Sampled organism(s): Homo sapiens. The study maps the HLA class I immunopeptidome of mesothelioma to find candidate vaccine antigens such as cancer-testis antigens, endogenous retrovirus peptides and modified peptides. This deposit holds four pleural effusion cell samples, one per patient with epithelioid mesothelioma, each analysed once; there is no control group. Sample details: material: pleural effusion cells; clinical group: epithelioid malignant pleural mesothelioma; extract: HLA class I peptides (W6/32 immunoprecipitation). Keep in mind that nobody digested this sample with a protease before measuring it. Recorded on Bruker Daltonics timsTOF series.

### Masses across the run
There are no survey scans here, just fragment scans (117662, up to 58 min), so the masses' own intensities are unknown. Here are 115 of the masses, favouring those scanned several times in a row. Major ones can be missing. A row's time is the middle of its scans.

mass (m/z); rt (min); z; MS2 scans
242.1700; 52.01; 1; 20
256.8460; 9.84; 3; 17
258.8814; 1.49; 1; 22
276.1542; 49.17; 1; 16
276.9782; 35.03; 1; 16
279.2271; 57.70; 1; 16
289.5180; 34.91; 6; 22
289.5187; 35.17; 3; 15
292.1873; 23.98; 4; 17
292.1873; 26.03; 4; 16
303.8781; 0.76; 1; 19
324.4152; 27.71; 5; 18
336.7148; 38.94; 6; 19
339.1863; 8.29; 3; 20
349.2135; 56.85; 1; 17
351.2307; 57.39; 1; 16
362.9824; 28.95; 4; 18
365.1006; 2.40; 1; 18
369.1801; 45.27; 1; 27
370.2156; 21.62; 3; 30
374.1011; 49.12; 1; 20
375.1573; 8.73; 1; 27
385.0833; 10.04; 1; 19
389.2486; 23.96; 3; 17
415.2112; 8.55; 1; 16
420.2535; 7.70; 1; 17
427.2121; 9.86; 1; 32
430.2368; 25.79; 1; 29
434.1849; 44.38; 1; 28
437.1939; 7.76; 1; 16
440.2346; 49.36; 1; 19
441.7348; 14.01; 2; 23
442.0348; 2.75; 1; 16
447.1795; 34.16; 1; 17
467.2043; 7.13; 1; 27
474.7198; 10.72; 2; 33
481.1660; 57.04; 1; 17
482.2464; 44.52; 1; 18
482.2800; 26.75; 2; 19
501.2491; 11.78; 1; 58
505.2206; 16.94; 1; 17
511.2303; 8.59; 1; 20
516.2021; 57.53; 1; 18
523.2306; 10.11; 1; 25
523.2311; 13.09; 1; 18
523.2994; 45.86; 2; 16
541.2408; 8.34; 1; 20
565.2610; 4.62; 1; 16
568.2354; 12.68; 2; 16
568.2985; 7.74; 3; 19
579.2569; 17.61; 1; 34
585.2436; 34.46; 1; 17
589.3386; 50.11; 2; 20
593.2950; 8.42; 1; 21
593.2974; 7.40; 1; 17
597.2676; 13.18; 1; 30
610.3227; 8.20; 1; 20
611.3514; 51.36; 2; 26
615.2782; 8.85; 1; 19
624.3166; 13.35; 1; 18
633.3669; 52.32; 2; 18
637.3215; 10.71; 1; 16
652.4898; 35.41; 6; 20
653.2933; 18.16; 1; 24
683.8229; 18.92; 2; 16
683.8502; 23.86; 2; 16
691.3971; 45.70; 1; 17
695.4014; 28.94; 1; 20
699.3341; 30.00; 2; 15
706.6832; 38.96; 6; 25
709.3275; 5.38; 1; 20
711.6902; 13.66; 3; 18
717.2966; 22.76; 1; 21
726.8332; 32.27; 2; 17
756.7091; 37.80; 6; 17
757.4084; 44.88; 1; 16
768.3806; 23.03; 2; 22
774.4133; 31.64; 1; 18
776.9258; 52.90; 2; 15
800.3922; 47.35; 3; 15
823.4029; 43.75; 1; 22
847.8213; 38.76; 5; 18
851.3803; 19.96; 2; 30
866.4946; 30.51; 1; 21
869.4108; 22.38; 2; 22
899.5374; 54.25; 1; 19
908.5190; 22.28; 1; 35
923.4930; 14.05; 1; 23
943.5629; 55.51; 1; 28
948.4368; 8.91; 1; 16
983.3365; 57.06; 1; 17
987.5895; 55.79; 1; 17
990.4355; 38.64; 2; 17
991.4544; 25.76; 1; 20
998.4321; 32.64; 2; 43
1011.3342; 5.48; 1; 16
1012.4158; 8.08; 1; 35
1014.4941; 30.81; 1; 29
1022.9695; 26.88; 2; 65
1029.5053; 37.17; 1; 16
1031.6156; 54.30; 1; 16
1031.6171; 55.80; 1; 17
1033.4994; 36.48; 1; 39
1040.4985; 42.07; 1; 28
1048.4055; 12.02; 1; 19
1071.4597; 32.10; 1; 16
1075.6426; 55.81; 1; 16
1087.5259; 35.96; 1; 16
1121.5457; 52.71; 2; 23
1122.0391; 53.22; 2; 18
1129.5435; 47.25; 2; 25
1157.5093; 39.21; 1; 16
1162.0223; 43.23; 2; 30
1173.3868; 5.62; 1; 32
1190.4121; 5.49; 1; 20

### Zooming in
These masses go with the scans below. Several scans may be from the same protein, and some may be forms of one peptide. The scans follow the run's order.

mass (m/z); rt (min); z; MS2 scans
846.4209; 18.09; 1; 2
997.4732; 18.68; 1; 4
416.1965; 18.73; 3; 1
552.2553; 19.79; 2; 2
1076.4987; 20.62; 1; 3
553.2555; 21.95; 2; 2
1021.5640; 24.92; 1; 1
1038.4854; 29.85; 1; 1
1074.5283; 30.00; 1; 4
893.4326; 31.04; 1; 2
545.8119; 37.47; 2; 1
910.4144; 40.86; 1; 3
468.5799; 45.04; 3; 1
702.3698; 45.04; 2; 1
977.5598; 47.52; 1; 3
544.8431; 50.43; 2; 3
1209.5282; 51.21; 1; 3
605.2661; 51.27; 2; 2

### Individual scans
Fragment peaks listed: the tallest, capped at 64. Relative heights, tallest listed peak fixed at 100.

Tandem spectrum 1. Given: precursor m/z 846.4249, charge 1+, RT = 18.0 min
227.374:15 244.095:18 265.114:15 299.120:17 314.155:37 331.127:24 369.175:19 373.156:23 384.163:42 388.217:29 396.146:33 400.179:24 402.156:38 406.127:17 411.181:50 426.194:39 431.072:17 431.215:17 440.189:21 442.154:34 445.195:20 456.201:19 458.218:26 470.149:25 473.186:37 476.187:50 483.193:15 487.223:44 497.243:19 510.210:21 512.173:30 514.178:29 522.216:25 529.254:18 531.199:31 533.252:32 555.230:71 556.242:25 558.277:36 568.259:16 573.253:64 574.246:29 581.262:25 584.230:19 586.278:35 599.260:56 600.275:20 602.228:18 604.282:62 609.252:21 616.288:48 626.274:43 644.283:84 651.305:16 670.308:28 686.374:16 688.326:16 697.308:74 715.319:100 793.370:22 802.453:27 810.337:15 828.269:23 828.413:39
Peaks accounted for: 715.319: b8, 644.283: b7, 697.308: b8-H2O, 555.230: b6-H2O, 573.253: b6, 604.282: y7, 616.288: a7, 626.274: b7-H2O, 828.413: parent-H2O, 586.278: y7-H2O, 533.252: y6, 458.218: b5, 556.242: b6-H2O iso1, 331.127: internal ASGD, 244.095: internal GDA
Peptide matches:
1. LEASGDAAL (fairly confident, 90%)
Protein: Netrin receptor UNC5B (UNC5B, Q8IZJ1)

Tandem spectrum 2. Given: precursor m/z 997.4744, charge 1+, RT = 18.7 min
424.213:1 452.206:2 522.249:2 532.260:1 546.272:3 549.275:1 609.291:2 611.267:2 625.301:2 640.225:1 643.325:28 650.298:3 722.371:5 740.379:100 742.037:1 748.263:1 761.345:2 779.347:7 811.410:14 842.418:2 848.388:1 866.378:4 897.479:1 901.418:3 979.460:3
Peaks accounted for: 740.379: y7, 643.325: y6, 811.410: y8, 779.347: b8, 722.371: y7-H2O, 866.378: b9, 979.460: parent-H2O, 650.298: b7, 546.272: y5, 761.345: b8-H2O, 452.206: b5, 625.301: y6-H2O, 522.249: internal PPPTE, 549.275: b6, 424.213: a5, 848.388: b9-H2O
Peptide matches:
1. GEAPPPTESL (confident, 99%)
Protein: Testis-specific Y-encoded-like protein 2 (TSPYL2, Q9H2G4)

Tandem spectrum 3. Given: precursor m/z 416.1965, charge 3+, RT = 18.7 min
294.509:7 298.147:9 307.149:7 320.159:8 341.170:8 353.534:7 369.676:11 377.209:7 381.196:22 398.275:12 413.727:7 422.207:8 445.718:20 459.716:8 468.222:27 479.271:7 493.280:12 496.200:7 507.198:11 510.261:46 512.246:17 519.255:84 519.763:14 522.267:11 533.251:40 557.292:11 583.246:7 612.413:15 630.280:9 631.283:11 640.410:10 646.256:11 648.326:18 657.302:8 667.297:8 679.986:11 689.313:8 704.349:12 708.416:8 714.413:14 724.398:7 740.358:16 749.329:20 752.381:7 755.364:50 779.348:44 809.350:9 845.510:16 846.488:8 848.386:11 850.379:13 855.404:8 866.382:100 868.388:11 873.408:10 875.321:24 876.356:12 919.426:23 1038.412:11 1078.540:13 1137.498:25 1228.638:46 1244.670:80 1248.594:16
Peaks accounted for: 866.382: y6, 755.364: b6, 779.348: y5, 533.251: b8++, 468.222: b4, 381.196: b3, 369.676: b6-NH3++, 631.283: y4-NH3, 459.716: b7++
Peptide matches:
1. RSHSMRYFY (confident, 99%)
Protein: Putative HLA class I histocompatibility antigen, alpha chain H (HLA-H, P01893)

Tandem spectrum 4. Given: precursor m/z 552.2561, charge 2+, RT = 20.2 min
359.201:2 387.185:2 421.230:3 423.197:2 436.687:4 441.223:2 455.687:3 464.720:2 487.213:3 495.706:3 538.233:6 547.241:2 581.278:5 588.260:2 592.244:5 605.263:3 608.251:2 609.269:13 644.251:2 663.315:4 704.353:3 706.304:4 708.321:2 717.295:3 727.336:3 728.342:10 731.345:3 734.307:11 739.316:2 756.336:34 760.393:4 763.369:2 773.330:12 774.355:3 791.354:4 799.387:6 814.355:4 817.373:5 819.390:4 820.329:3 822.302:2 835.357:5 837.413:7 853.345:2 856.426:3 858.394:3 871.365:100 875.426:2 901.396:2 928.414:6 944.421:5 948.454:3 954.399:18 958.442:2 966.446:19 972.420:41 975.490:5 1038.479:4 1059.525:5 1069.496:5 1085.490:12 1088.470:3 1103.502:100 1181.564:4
Peaks accounted for: 1103.502: parent, 871.365: b7, 972.420: b8, 756.336: b6, 966.446: y8, 954.399: b8-H2O, 609.269: b5, 728.342: a6, 837.413: y7, 538.233: b4, 581.278: a5, 944.421: a8, 592.244: b5-NH3, 819.390: y7-H2O, 739.316: b6-NH3, 853.345: b7-H2O
Peptide matches:
1. HERDAFDTL (confident, 99%)
Protein: Alpha-parvin (PARVA, Q9NVD7)

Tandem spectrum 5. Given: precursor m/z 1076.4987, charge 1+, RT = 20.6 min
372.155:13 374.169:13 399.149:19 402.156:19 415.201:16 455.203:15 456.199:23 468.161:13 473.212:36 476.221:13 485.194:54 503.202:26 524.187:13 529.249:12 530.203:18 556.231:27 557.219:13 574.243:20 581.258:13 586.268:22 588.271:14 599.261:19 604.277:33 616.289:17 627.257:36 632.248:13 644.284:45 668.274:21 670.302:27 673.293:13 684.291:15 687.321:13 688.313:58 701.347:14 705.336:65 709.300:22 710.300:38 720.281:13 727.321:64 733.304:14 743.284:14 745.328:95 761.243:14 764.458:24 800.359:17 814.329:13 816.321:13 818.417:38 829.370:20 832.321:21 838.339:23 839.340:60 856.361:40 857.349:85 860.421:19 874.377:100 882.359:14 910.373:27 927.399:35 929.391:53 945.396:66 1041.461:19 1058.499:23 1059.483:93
Peaks accounted for: 874.377: b8, 745.328: b7, 1059.483: parent-NH3, 857.349: b8-NH3, 945.396: b9, 705.336: y7, 727.321: b7-H2O, 688.313: y7-NH3, 644.284: b6, 856.361: b8-H2O, 818.417: y8, 473.212: b4, 627.257: b6-NH3, 927.399: b9-H2O, 604.277: y6, 1058.499: parent-H2O, 586.268: y6-H2O, 402.156: internal GNTE, 616.289: a6, 374.169: internal TGNT, 687.321: y7-H2O, 529.249: y5-H2O
Peptide matches:
1. EEITGNTEAL (confident, 99%)
Protein: Alpha-parvin (PARVA, Q9NVD7)

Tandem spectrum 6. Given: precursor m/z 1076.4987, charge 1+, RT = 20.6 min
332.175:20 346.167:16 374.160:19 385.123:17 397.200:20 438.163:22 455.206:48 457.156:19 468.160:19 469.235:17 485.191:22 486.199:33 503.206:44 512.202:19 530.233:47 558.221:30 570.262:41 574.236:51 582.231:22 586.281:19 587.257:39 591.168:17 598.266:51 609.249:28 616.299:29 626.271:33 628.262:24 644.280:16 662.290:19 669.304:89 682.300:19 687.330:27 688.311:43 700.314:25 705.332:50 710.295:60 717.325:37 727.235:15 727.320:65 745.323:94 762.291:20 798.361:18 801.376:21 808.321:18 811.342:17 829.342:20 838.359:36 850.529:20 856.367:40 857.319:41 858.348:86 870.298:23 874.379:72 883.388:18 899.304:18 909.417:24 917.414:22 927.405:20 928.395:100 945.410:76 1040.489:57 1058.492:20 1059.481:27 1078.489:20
Same precursor as scan 5 and at about the same time. Shared peaks include scan 5's b6, b7, b8, b9 and y7.
Peaks accounted for: 928.395: b9-NH3, 745.323: b7, 945.410: b9, 874.379: b8, 727.320: b7-H2O, 705.332: y7, 530.233: b5, 688.311: y7-NH3, 857.319: b8-NH3, 856.367: b8-H2O, 587.257: y6-NH3, 717.325: a7, 626.271: b6-H2O, 687.330: y7-H2O, 1059.481: parent-NH3, 917.414: a9, 801.376: y8-NH3, 927.405: b9-H2O, 332.175: y3, 1058.492: parent-H2O, 586.281: y6-H2O, 374.160: internal TGNT, 644.280: b6
Peptide matches:
1. EEITGNTEAL (confident, 99%)
Protein: Alpha-parvin (PARVA, Q9NVD7)

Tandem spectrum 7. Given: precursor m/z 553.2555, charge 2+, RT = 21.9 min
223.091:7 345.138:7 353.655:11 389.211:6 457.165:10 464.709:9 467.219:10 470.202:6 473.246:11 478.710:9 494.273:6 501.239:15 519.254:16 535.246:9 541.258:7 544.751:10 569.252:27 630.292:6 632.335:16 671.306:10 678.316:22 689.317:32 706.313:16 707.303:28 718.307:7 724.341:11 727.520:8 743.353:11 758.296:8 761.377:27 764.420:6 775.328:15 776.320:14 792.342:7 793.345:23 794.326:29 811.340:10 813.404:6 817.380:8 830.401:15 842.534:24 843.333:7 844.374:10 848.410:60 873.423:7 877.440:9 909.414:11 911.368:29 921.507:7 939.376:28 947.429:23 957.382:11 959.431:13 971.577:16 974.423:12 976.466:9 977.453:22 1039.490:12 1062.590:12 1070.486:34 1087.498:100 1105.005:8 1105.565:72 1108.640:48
Peaks accounted for: 848.410: y7, 794.326: b7-NH3, 707.303: b6-NH3, 761.377: y6, 569.252: b5-H2O, 793.345: b7-H2O, 977.453: y8, 706.313: b6-H2O, 519.254: y4, 632.335: y5, 830.401: y7-H2O, 501.239: y4-H2O, 959.431: y8-H2O, 974.423: b8, 353.655: b6-H2O++, 957.382: b8-NH3, 467.219: internal SELH, 544.751: parent-NH3++, 478.710: b8-H2O++, 345.138: b3
Peptide matches:
1. QESELHSYL (confident, 99%)
Protein: E3 ubiquitin-protein ligase CHIP (STUB1, Q9UNE7)

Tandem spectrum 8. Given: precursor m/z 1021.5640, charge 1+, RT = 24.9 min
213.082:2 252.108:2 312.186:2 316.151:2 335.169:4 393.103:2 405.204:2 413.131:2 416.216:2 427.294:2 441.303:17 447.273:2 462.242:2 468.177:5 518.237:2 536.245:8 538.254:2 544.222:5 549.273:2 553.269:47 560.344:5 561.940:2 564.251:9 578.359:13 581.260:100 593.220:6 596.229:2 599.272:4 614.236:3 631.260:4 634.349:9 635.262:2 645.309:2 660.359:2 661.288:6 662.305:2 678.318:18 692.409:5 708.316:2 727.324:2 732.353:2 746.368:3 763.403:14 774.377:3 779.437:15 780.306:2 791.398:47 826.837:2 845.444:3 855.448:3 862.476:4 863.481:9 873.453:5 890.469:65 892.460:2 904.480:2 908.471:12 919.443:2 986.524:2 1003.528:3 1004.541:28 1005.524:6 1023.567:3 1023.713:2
Peaks accounted for: 581.260: b5, 890.469: b8, 553.269: a5, 791.398: b7, 1004.541: parent-NH3, 678.318: b6, 441.303: y4, 779.437: y7, 763.403: a7, 578.359: y5, 908.471: y8, 564.251: b5-NH3, 661.288: b6-NH3, 468.177: internal ESNH, 873.453: b8-NH3, 692.409: y6, 862.476: a8, 1003.528: parent-H2O, 774.377: b7-NH3, 462.242: internal NHPI, 447.273: internal HPIV, 252.108: internal NH
Peptide matches:
1. IESNHPIVL (confident, 99%)
Protein: Importin-5 (IPO5, O00410)

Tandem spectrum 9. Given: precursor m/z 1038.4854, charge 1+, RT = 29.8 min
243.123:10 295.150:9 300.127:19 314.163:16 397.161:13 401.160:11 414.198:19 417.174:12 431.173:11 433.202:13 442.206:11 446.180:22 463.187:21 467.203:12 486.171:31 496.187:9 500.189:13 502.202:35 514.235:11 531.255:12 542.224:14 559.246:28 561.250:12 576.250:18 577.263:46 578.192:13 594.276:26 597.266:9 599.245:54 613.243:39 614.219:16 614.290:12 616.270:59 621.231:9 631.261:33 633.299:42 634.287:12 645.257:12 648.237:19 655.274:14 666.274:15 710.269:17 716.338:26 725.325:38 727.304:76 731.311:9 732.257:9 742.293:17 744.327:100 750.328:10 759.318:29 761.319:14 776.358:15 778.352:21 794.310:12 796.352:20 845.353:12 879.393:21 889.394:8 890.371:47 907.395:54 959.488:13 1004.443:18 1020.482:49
Peaks accounted for: 744.327: b7, 727.304: b7-NH3, 616.270: b6, 907.395: b8, 599.245: b6-NH3, 1020.482: parent-H2O, 890.371: b8-NH3, 577.263: y5-NH3, 725.325: y6, 559.246: b5, 594.276: y5, 716.338: a7, 879.393: a8, 463.187: internal NGQY, 796.352: y7, 300.127: internal NGQ, 314.163: b3, 542.224: b5-NH3, 531.255: a5, 243.123: b2, 295.150: y2, 889.394: b8-H2O
Peptide matches:
1. IEAMNGQYL (confident, 99%)
Protein: Splicing factor 3B subunit 4 (SF3B4, Q15427)

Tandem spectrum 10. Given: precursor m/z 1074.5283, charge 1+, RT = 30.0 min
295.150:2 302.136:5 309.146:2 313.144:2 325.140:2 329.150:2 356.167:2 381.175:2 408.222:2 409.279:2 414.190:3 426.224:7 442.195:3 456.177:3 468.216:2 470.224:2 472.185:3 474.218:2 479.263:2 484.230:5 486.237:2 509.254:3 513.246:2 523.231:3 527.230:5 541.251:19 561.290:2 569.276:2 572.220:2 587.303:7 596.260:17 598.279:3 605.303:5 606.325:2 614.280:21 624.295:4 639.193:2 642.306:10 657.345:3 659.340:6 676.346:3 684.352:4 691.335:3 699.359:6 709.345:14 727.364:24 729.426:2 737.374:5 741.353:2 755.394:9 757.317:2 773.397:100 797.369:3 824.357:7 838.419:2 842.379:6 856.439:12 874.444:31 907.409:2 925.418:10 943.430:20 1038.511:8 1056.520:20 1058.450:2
Peaks accounted for: 773.397: y8, 874.444: y9, 727.364: b8, 614.280: b7, 1056.520: parent-H2O, 943.430: b10, 541.251: internal PAGSLD, 596.260: b7-H2O, 709.345: b8-H2O, 856.439: y9-H2O, 925.418: b10-H2O, 755.394: y8-H2O, 824.357: b9-H2O, 587.303: y6-H2O, 699.359: a8, 842.379: b9, 605.303: y6, 302.136: b3, 527.230: b6, 676.346: y7, 313.144: internal PAGS, 470.224: b5
Peptide matches:
1. AETPAGSLDTL (confident, 99%)
Protein: Netrin receptor UNC5B (UNC5B, Q8IZJ1)

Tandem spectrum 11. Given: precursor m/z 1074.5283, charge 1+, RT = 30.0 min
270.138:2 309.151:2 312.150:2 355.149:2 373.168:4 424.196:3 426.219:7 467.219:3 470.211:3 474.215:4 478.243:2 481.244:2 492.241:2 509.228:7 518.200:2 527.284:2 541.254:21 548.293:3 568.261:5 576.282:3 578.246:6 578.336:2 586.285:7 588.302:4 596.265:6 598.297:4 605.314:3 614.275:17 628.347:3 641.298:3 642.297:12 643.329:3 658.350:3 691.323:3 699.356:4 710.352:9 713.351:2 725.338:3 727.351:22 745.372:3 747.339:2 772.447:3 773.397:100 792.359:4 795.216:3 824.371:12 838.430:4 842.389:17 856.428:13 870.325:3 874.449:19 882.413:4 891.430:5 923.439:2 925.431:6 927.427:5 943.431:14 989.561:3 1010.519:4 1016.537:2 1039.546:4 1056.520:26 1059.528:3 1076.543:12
Same precursor as scan 10 and at about the same time. Recurring here: scan 10's b7, b8, b9, b10, y6, y8 and y9.
Peaks accounted for: 773.397: y8, 1056.520: parent-H2O, 727.351: b8, 541.254: internal PAGSLD, 874.449: y9, 842.389: b9, 614.275: b7, 943.431: b10, 856.428: y9-H2O, 824.371: b9-H2O, 509.228: b6-H2O, 586.285: a7, 925.431: b10-H2O, 596.265: b7-H2O, 699.356: a8, 373.168: internal GSLD, 658.350: y7-H2O, 470.211: b5, 605.314: y6, 548.293: y5
Peptide matches:
1. AETPAGSLDTL (confident, 99%)
Protein: Netrin receptor UNC5B (UNC5B, Q8IZJ1)

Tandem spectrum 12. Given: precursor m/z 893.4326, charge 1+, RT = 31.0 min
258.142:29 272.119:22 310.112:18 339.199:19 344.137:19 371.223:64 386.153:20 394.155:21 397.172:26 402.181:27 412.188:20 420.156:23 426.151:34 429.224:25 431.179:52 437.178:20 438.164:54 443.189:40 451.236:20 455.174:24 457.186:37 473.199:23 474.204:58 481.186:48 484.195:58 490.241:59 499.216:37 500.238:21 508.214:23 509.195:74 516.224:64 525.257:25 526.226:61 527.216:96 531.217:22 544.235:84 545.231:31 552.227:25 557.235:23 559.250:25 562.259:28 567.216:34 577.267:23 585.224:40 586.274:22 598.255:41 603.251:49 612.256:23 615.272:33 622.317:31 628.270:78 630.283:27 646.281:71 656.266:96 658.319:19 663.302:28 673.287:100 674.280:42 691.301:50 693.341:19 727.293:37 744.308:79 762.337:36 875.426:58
Peaks accounted for: 673.287: b7-H2O, 527.216: b6-NH3, 544.235: b6, 744.308: b8-H2O, 526.226: b6-H2O, 875.426: parent-H2O, 691.301: b7, 674.280: b7-NH3, 443.189: b5, 762.337: b8, 426.151: b5-NH3, 545.231: b6 iso1, 622.317: y6, 663.302: a7, 272.119: b3, 386.153: b4, 693.341: y7
Peptide matches:
1. AEANGTFAL (confident, 99%)
Protein: Serpin B6 (SERPINB6, P35237)

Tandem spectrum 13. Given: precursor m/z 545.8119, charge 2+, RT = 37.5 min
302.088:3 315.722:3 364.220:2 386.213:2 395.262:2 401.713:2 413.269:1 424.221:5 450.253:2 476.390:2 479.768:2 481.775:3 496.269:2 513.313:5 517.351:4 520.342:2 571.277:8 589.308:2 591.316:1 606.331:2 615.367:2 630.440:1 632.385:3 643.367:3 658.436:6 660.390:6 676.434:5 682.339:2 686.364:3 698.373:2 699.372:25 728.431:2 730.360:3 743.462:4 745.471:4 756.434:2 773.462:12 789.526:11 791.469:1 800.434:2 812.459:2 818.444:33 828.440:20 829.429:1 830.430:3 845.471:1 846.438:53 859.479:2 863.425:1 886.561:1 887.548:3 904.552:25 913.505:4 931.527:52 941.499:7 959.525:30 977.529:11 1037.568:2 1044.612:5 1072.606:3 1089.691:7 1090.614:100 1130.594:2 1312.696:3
Peaks accounted for: 1090.614: parent, 846.438: b7, 931.527: a8, 818.444: a7, 959.525: b8, 904.552: y7, 699.372: b6, 828.440: b7-H2O, 789.526: y6, 571.277: b5, 941.499: b8-H2O, 676.434: y5, 513.313: internal DLRK, 520.342: y4, 682.339: b6-NH3, 395.262: y6++
Peptide matches:
1. GEDLRKFIL (confident, 99%)
Protein: Headcase protein homolog (HECA, Q9UBI9)

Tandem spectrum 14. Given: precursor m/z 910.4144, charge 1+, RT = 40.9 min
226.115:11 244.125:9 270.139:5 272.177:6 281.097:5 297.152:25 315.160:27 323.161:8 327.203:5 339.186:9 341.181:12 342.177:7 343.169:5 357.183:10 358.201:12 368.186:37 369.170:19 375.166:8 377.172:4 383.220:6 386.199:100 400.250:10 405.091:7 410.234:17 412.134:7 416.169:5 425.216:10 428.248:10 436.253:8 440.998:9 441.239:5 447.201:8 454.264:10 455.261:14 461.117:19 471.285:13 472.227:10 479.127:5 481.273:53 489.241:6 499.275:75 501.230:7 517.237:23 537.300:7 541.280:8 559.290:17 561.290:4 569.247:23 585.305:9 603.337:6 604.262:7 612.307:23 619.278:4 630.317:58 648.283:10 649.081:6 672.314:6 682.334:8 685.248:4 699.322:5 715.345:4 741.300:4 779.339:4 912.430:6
Peaks accounted for: 386.199: b5, 499.275: b6, 630.317: b7, 481.273: b6-H2O, 368.186: b5-H2O, 315.160: b4, 297.152: b4-H2O, 612.307: b7-H2O, 471.285: a6, 358.201: a5, 244.125: b3, 447.201: internal AIMM, 412.134: y3, 281.097: y2
Peptide matches:
1. AATAAIMMM (confident, 99%)
Protein: Serpin B6 (SERPINB6, P35237)

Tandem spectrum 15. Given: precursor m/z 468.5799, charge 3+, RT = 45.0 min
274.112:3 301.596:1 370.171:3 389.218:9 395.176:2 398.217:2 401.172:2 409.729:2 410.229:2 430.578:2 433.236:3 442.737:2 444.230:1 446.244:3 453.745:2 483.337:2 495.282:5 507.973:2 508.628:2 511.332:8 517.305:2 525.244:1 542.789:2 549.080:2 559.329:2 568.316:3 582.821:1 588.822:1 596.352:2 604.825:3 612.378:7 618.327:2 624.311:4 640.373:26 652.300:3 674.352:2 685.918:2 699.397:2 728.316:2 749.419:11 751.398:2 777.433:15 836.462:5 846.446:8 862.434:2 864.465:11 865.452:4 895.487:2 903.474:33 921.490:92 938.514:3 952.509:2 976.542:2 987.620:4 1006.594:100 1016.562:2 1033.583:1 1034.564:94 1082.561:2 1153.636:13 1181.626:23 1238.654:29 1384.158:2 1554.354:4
Peaks accounted for: 1034.564: b9, 921.490: b8, 903.474: b8-H2O, 1238.654: b11, 640.373: b5, 1181.626: b10, 777.433: b6, 1153.636: a10, 864.465: b7, 389.218: b6++, 846.446: b7-H2O, 511.332: b4, 612.378: a5, 836.462: a7, 624.311: y11++, 370.171: y3, 483.337: a4, 1016.562: b9-H2O
Peptide matches:
1. RLLQEHSGIFGF (confident, 99%)
Protein: Guanylate kinase (GUK1, Q16774)

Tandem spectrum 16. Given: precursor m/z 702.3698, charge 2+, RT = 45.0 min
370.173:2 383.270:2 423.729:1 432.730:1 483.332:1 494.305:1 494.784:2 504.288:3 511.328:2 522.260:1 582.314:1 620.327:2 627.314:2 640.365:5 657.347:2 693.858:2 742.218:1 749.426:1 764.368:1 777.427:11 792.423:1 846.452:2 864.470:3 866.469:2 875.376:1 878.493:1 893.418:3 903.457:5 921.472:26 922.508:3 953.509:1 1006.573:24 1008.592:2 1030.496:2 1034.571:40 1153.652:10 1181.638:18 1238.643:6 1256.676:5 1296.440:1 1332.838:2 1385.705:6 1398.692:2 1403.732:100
The same neutral mass as scan 15, in a different charge state and at about the same time. Recurring here: scan 15's b5, b6, b7, b8, b9, b10, b11 and y3.
Peaks accounted for: 1403.732: parent, 1034.571: b9, 921.472: b8, 1006.573: a9, 1181.638: b10, 777.427: b6, 1238.643: b11, 640.365: b5, 903.457: b8-H2O, 864.470: b7, 893.418: y8, 370.173: y3, 846.452: b7-H2O, 511.328: b4, 627.314: y6, 383.270: b3, 693.858: parent-NH3++, 423.729: b7-H2O++, 582.314: b10-H2O++, 432.730: b7++, 764.368: y7, 749.426: a6, 875.376: y8-H2O, 483.332: a4, 494.305: b4-NH3
Peptide matches:
1. RLLQEHSGIFGF (confident, 99%)
Protein: Guanylate kinase (GUK1, Q16774)

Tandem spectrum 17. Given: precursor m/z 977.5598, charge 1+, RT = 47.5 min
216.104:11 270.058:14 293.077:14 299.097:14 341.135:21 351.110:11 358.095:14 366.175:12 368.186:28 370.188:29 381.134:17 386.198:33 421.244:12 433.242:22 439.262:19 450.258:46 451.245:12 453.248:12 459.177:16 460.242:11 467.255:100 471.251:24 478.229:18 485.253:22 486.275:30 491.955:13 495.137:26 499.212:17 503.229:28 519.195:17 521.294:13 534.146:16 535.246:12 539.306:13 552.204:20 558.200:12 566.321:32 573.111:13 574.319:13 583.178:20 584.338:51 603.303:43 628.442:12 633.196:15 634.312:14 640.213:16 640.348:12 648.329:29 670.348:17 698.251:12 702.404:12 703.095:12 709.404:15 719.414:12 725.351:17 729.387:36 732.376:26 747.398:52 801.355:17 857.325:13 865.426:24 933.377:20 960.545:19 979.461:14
Peaks accounted for: 467.255: b5-H2O, 747.398: b7, 584.338: b6, 729.387: b7-H2O, 386.198: b4, 566.321: b6-H2O, 368.186: b4-H2O, 485.253: b5, 960.545: parent-NH3, 719.414: a7
Peptide matches:
1. AINSVVYVI (fairly confident, 90%)
Protein: Lysosomal dipeptide transporter MFSD1 (MFSD1, Q9H3U5)

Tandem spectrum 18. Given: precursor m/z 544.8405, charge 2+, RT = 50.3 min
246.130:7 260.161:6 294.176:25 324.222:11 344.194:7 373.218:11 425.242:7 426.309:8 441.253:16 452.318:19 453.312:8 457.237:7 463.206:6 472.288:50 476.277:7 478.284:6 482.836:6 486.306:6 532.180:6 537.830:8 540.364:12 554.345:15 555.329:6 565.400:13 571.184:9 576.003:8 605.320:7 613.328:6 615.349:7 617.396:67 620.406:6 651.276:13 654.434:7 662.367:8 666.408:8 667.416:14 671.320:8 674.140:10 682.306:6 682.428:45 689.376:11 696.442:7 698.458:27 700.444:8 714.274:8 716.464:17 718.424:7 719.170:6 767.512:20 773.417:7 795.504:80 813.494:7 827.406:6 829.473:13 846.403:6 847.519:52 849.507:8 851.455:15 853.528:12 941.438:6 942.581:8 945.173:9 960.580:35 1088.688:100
Peaks accounted for: 1088.688: parent, 795.504: b7, 617.396: y5, 847.519: y7, 472.288: b4, 682.428: b6, 960.580: y8, 294.176: y2, 767.512: a7, 452.318: internal PLLK, 716.464: y6, 441.253: internal LMVP, 373.218: b3, 324.222: internal PLL, 453.312: b8-H2O++, 344.194: internal LMV, 654.434: a6
Peptide matches:
1. KLMVPLLKF (confident, 99%)
Protein: Importin-5 (IPO5, O00410) (or a close relative)

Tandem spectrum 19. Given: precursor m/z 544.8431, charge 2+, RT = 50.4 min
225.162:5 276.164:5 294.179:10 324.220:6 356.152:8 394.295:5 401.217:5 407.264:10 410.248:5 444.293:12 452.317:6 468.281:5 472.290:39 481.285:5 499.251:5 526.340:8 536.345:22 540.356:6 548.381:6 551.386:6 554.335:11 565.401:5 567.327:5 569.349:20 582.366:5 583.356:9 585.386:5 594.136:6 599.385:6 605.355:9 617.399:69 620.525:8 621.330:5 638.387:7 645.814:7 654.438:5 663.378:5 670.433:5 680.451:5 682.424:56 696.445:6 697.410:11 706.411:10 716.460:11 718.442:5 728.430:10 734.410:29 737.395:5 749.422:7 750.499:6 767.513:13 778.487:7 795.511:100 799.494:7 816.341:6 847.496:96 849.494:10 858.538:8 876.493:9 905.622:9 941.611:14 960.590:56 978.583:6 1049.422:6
The same precursor as scan 18 and at about the same time. Recurring here: that scan's b4, b6, b7, y2, y5, y6 and y8.
Peaks accounted for: 795.511: b7, 847.496: y7, 617.399: y5, 960.590: y8, 682.424: b6, 472.290: b4, 536.345: parent-NH3++, 569.349: b5, 767.513: a7, 444.293: a4, 716.460: y6, 407.264: y3, 294.179: y2, 778.487: b7-NH3, 452.317: internal PLLK, 654.438: a6, 225.162: b2-NH3, 276.164: b5-H2O++
Peptide matches:
1. KLMVPLLKF (confident, 99%)
Protein: Importin-5 (IPO5, O00410) (or a close relative)

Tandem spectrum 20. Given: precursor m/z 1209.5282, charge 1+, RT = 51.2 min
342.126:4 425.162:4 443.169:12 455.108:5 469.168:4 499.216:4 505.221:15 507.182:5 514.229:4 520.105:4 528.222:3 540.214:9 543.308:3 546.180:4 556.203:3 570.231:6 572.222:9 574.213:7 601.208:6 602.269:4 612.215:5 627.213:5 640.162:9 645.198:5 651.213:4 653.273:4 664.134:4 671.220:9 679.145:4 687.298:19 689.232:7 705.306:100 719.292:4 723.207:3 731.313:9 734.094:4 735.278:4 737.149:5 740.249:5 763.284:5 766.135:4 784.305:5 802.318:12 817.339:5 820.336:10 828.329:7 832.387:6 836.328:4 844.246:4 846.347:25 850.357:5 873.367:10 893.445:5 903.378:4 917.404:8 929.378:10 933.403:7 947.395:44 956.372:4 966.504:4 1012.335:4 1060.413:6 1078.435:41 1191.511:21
Peaks accounted for: 705.306: y6, 947.395: b8, 1078.435: b9, 846.347: b7, 1191.511: parent-H2O, 687.298: y6-H2O, 505.221: b4, 802.318: y7-H2O, 443.169: internal PEDT, 820.336: y7, 929.378: b8-H2O, 731.313: b6, 828.329: b7-H2O, 933.403: y8, 574.213: internal PEDTM, 1060.413: b9-H2O, 342.126: internal DPE, 602.269: b5
Peptide matches:
1. FELDPEDTML (confident, 99%)
Protein: Alpha-parvin (PARVA, Q9NVD7)

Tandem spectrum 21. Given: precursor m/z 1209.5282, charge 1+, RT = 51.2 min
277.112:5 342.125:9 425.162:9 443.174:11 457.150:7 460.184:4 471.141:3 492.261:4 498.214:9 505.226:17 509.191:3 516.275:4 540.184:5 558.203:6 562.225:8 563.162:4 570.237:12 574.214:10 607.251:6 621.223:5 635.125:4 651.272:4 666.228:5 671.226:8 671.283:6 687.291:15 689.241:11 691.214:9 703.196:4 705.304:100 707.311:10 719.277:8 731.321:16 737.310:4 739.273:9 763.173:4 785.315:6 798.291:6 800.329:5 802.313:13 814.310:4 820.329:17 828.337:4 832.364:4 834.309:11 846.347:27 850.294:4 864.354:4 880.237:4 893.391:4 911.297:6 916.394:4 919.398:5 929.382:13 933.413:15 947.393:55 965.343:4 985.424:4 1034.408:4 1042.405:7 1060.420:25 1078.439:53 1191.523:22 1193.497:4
Same precursor as scan 20 and at about the same time. Recurring here: that scan's b4, b6, b7, b8, b9, y6, y7 and y8.
Peaks accounted for: 705.304: y6, 947.393: b8, 1078.439: b9, 846.347: b7, 1060.420: b9-H2O, 1191.523: parent-H2O, 820.329: y7, 505.226: b4, 731.321: b6, 687.291: y6-H2O, 933.413: y8, 929.382: b8-H2O, 802.313: y7-H2O, 443.174: internal PEDT, 574.214: internal PEDTM, 342.125: internal DPE, 457.150: internal DPED, 919.398: a8, 277.112: b2, 828.337: b7-H2O
Peptide matches:
1. FELDPEDTML (confident, 99%)
Protein: Alpha-parvin (PARVA, Q9NVD7)

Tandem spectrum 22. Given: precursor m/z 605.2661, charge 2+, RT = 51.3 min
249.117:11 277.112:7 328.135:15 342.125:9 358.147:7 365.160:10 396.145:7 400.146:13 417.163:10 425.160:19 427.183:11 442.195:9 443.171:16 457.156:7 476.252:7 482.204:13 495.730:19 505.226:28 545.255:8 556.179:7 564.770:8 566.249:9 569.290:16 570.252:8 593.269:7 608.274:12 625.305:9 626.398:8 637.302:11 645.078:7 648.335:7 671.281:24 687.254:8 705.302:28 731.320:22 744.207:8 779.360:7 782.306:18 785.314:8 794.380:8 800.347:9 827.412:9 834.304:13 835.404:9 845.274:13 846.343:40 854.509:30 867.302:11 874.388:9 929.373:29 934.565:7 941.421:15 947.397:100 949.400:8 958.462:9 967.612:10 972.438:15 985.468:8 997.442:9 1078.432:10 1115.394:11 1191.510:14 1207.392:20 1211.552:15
Same neutral mass as scan 20, in a different charge state and at about the same time. The peaks in common include that scan's b4, b6, b7, b8, b9 and y6.
Peaks accounted for: 947.397: b8, 846.343: b7, 929.373: b8-H2O, 705.302: y6, 505.226: b4, 731.320: b6, 443.171: internal PEDT, 249.117: a2, 1078.432: b9, 342.125: internal DPE, 277.112: b2, 457.156: internal DPED
Peptide matches:
1. FELDPEDTML (confident, 99%)
Protein: Alpha-parvin (PARVA, Q9NVD7)

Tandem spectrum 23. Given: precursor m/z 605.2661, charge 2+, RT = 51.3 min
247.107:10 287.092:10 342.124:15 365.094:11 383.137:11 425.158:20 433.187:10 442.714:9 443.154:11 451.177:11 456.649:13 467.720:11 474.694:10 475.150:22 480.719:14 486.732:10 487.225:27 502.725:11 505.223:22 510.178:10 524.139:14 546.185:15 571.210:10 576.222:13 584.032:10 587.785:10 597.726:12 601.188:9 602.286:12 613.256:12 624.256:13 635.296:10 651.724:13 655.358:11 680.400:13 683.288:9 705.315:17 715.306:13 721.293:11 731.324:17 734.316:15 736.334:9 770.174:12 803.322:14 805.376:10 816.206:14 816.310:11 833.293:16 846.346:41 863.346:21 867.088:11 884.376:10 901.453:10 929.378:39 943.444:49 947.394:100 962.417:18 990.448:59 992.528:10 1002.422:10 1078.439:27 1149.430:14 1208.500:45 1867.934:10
Same precursor as scan 22 and at about the same time. Recurring here: scan 22's b4, b6, b7, b8, b9 and y6.
Peaks accounted for: 947.394: b8, 846.346: b7, 929.378: b8-H2O, 1078.439: b9, 487.225: b4-H2O, 505.223: b4, 731.324: b6, 705.315: y6, 342.124: internal DPE, 602.286: b5
Peptide matches:
1. FELDPEDTML (confident, 99%)
Protein: Alpha-parvin (PARVA, Q9NVD7)

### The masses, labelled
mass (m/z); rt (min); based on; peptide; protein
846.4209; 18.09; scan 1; LEASGDAAL; UNC5B
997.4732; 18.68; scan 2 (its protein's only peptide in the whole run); GEAPPPTESL; TSPYL2 (rests on one peptide)
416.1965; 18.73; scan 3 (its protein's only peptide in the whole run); RSHSMRYFY; HLA-H (rests on one peptide)
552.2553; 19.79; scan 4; HERDAFDTL; PARVA
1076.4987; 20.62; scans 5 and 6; EEITGNTEAL; PARVA
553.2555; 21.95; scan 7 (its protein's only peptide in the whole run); QESELHSYL; STUB1 (rests on one peptide)
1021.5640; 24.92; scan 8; IESNHPIVL; IPO5
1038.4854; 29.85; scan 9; IEAMNGQYL; SF3B4
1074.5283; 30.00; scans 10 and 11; AETPAGSLDTL; UNC5B
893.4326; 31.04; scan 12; AEANGTFAL; SERPINB6
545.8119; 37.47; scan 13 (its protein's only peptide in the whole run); GEDLRKFIL; HECA (rests on one peptide)
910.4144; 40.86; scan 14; AATAAIMMM; SERPINB6
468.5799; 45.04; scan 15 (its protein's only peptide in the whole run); RLLQEHSGIFGF; GUK1 (rests on one peptide)
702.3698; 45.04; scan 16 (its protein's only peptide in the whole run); RLLQEHSGIFGF; GUK1 (rests on one peptide)
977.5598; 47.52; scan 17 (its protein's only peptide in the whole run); AINSVVYVI; MFSD1 (rests on one peptide)
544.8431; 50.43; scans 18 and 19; KLMVPLLKF; IPO5 (or a close relative)
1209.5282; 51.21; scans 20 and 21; FELDPEDTML; PARVA
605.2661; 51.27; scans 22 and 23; FELDPEDTML; PARVA

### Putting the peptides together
- Scans 1, 10 and 11: 2 peptides of Netrin receptor UNC5B (UNC5B, Q8IZJ1). These scans cover residues 368-376 and 829-839 of its 945 residues.
- Scans 4, 5, 6, 20, 21, 22 and 23: 3 peptides of Alpha-parvin (PARVA, Q9NVD7). These scans cover residues 66-75, 232-241 and 245-253 of its 372 residues.
- Scans 8, 18 and 19: 2 peptides of Importin-5 (IPO5, O00410). These scans cover residues 705-713 and 1020-1028 of its 1097 residues. 1 of the peptides could also come from a close relative.
- Scans 12 and 14: 2 peptides of Serpin B6 (SERPINB6, P35237). These scans cover residues 5-13 and 332-340 of its 376 residues.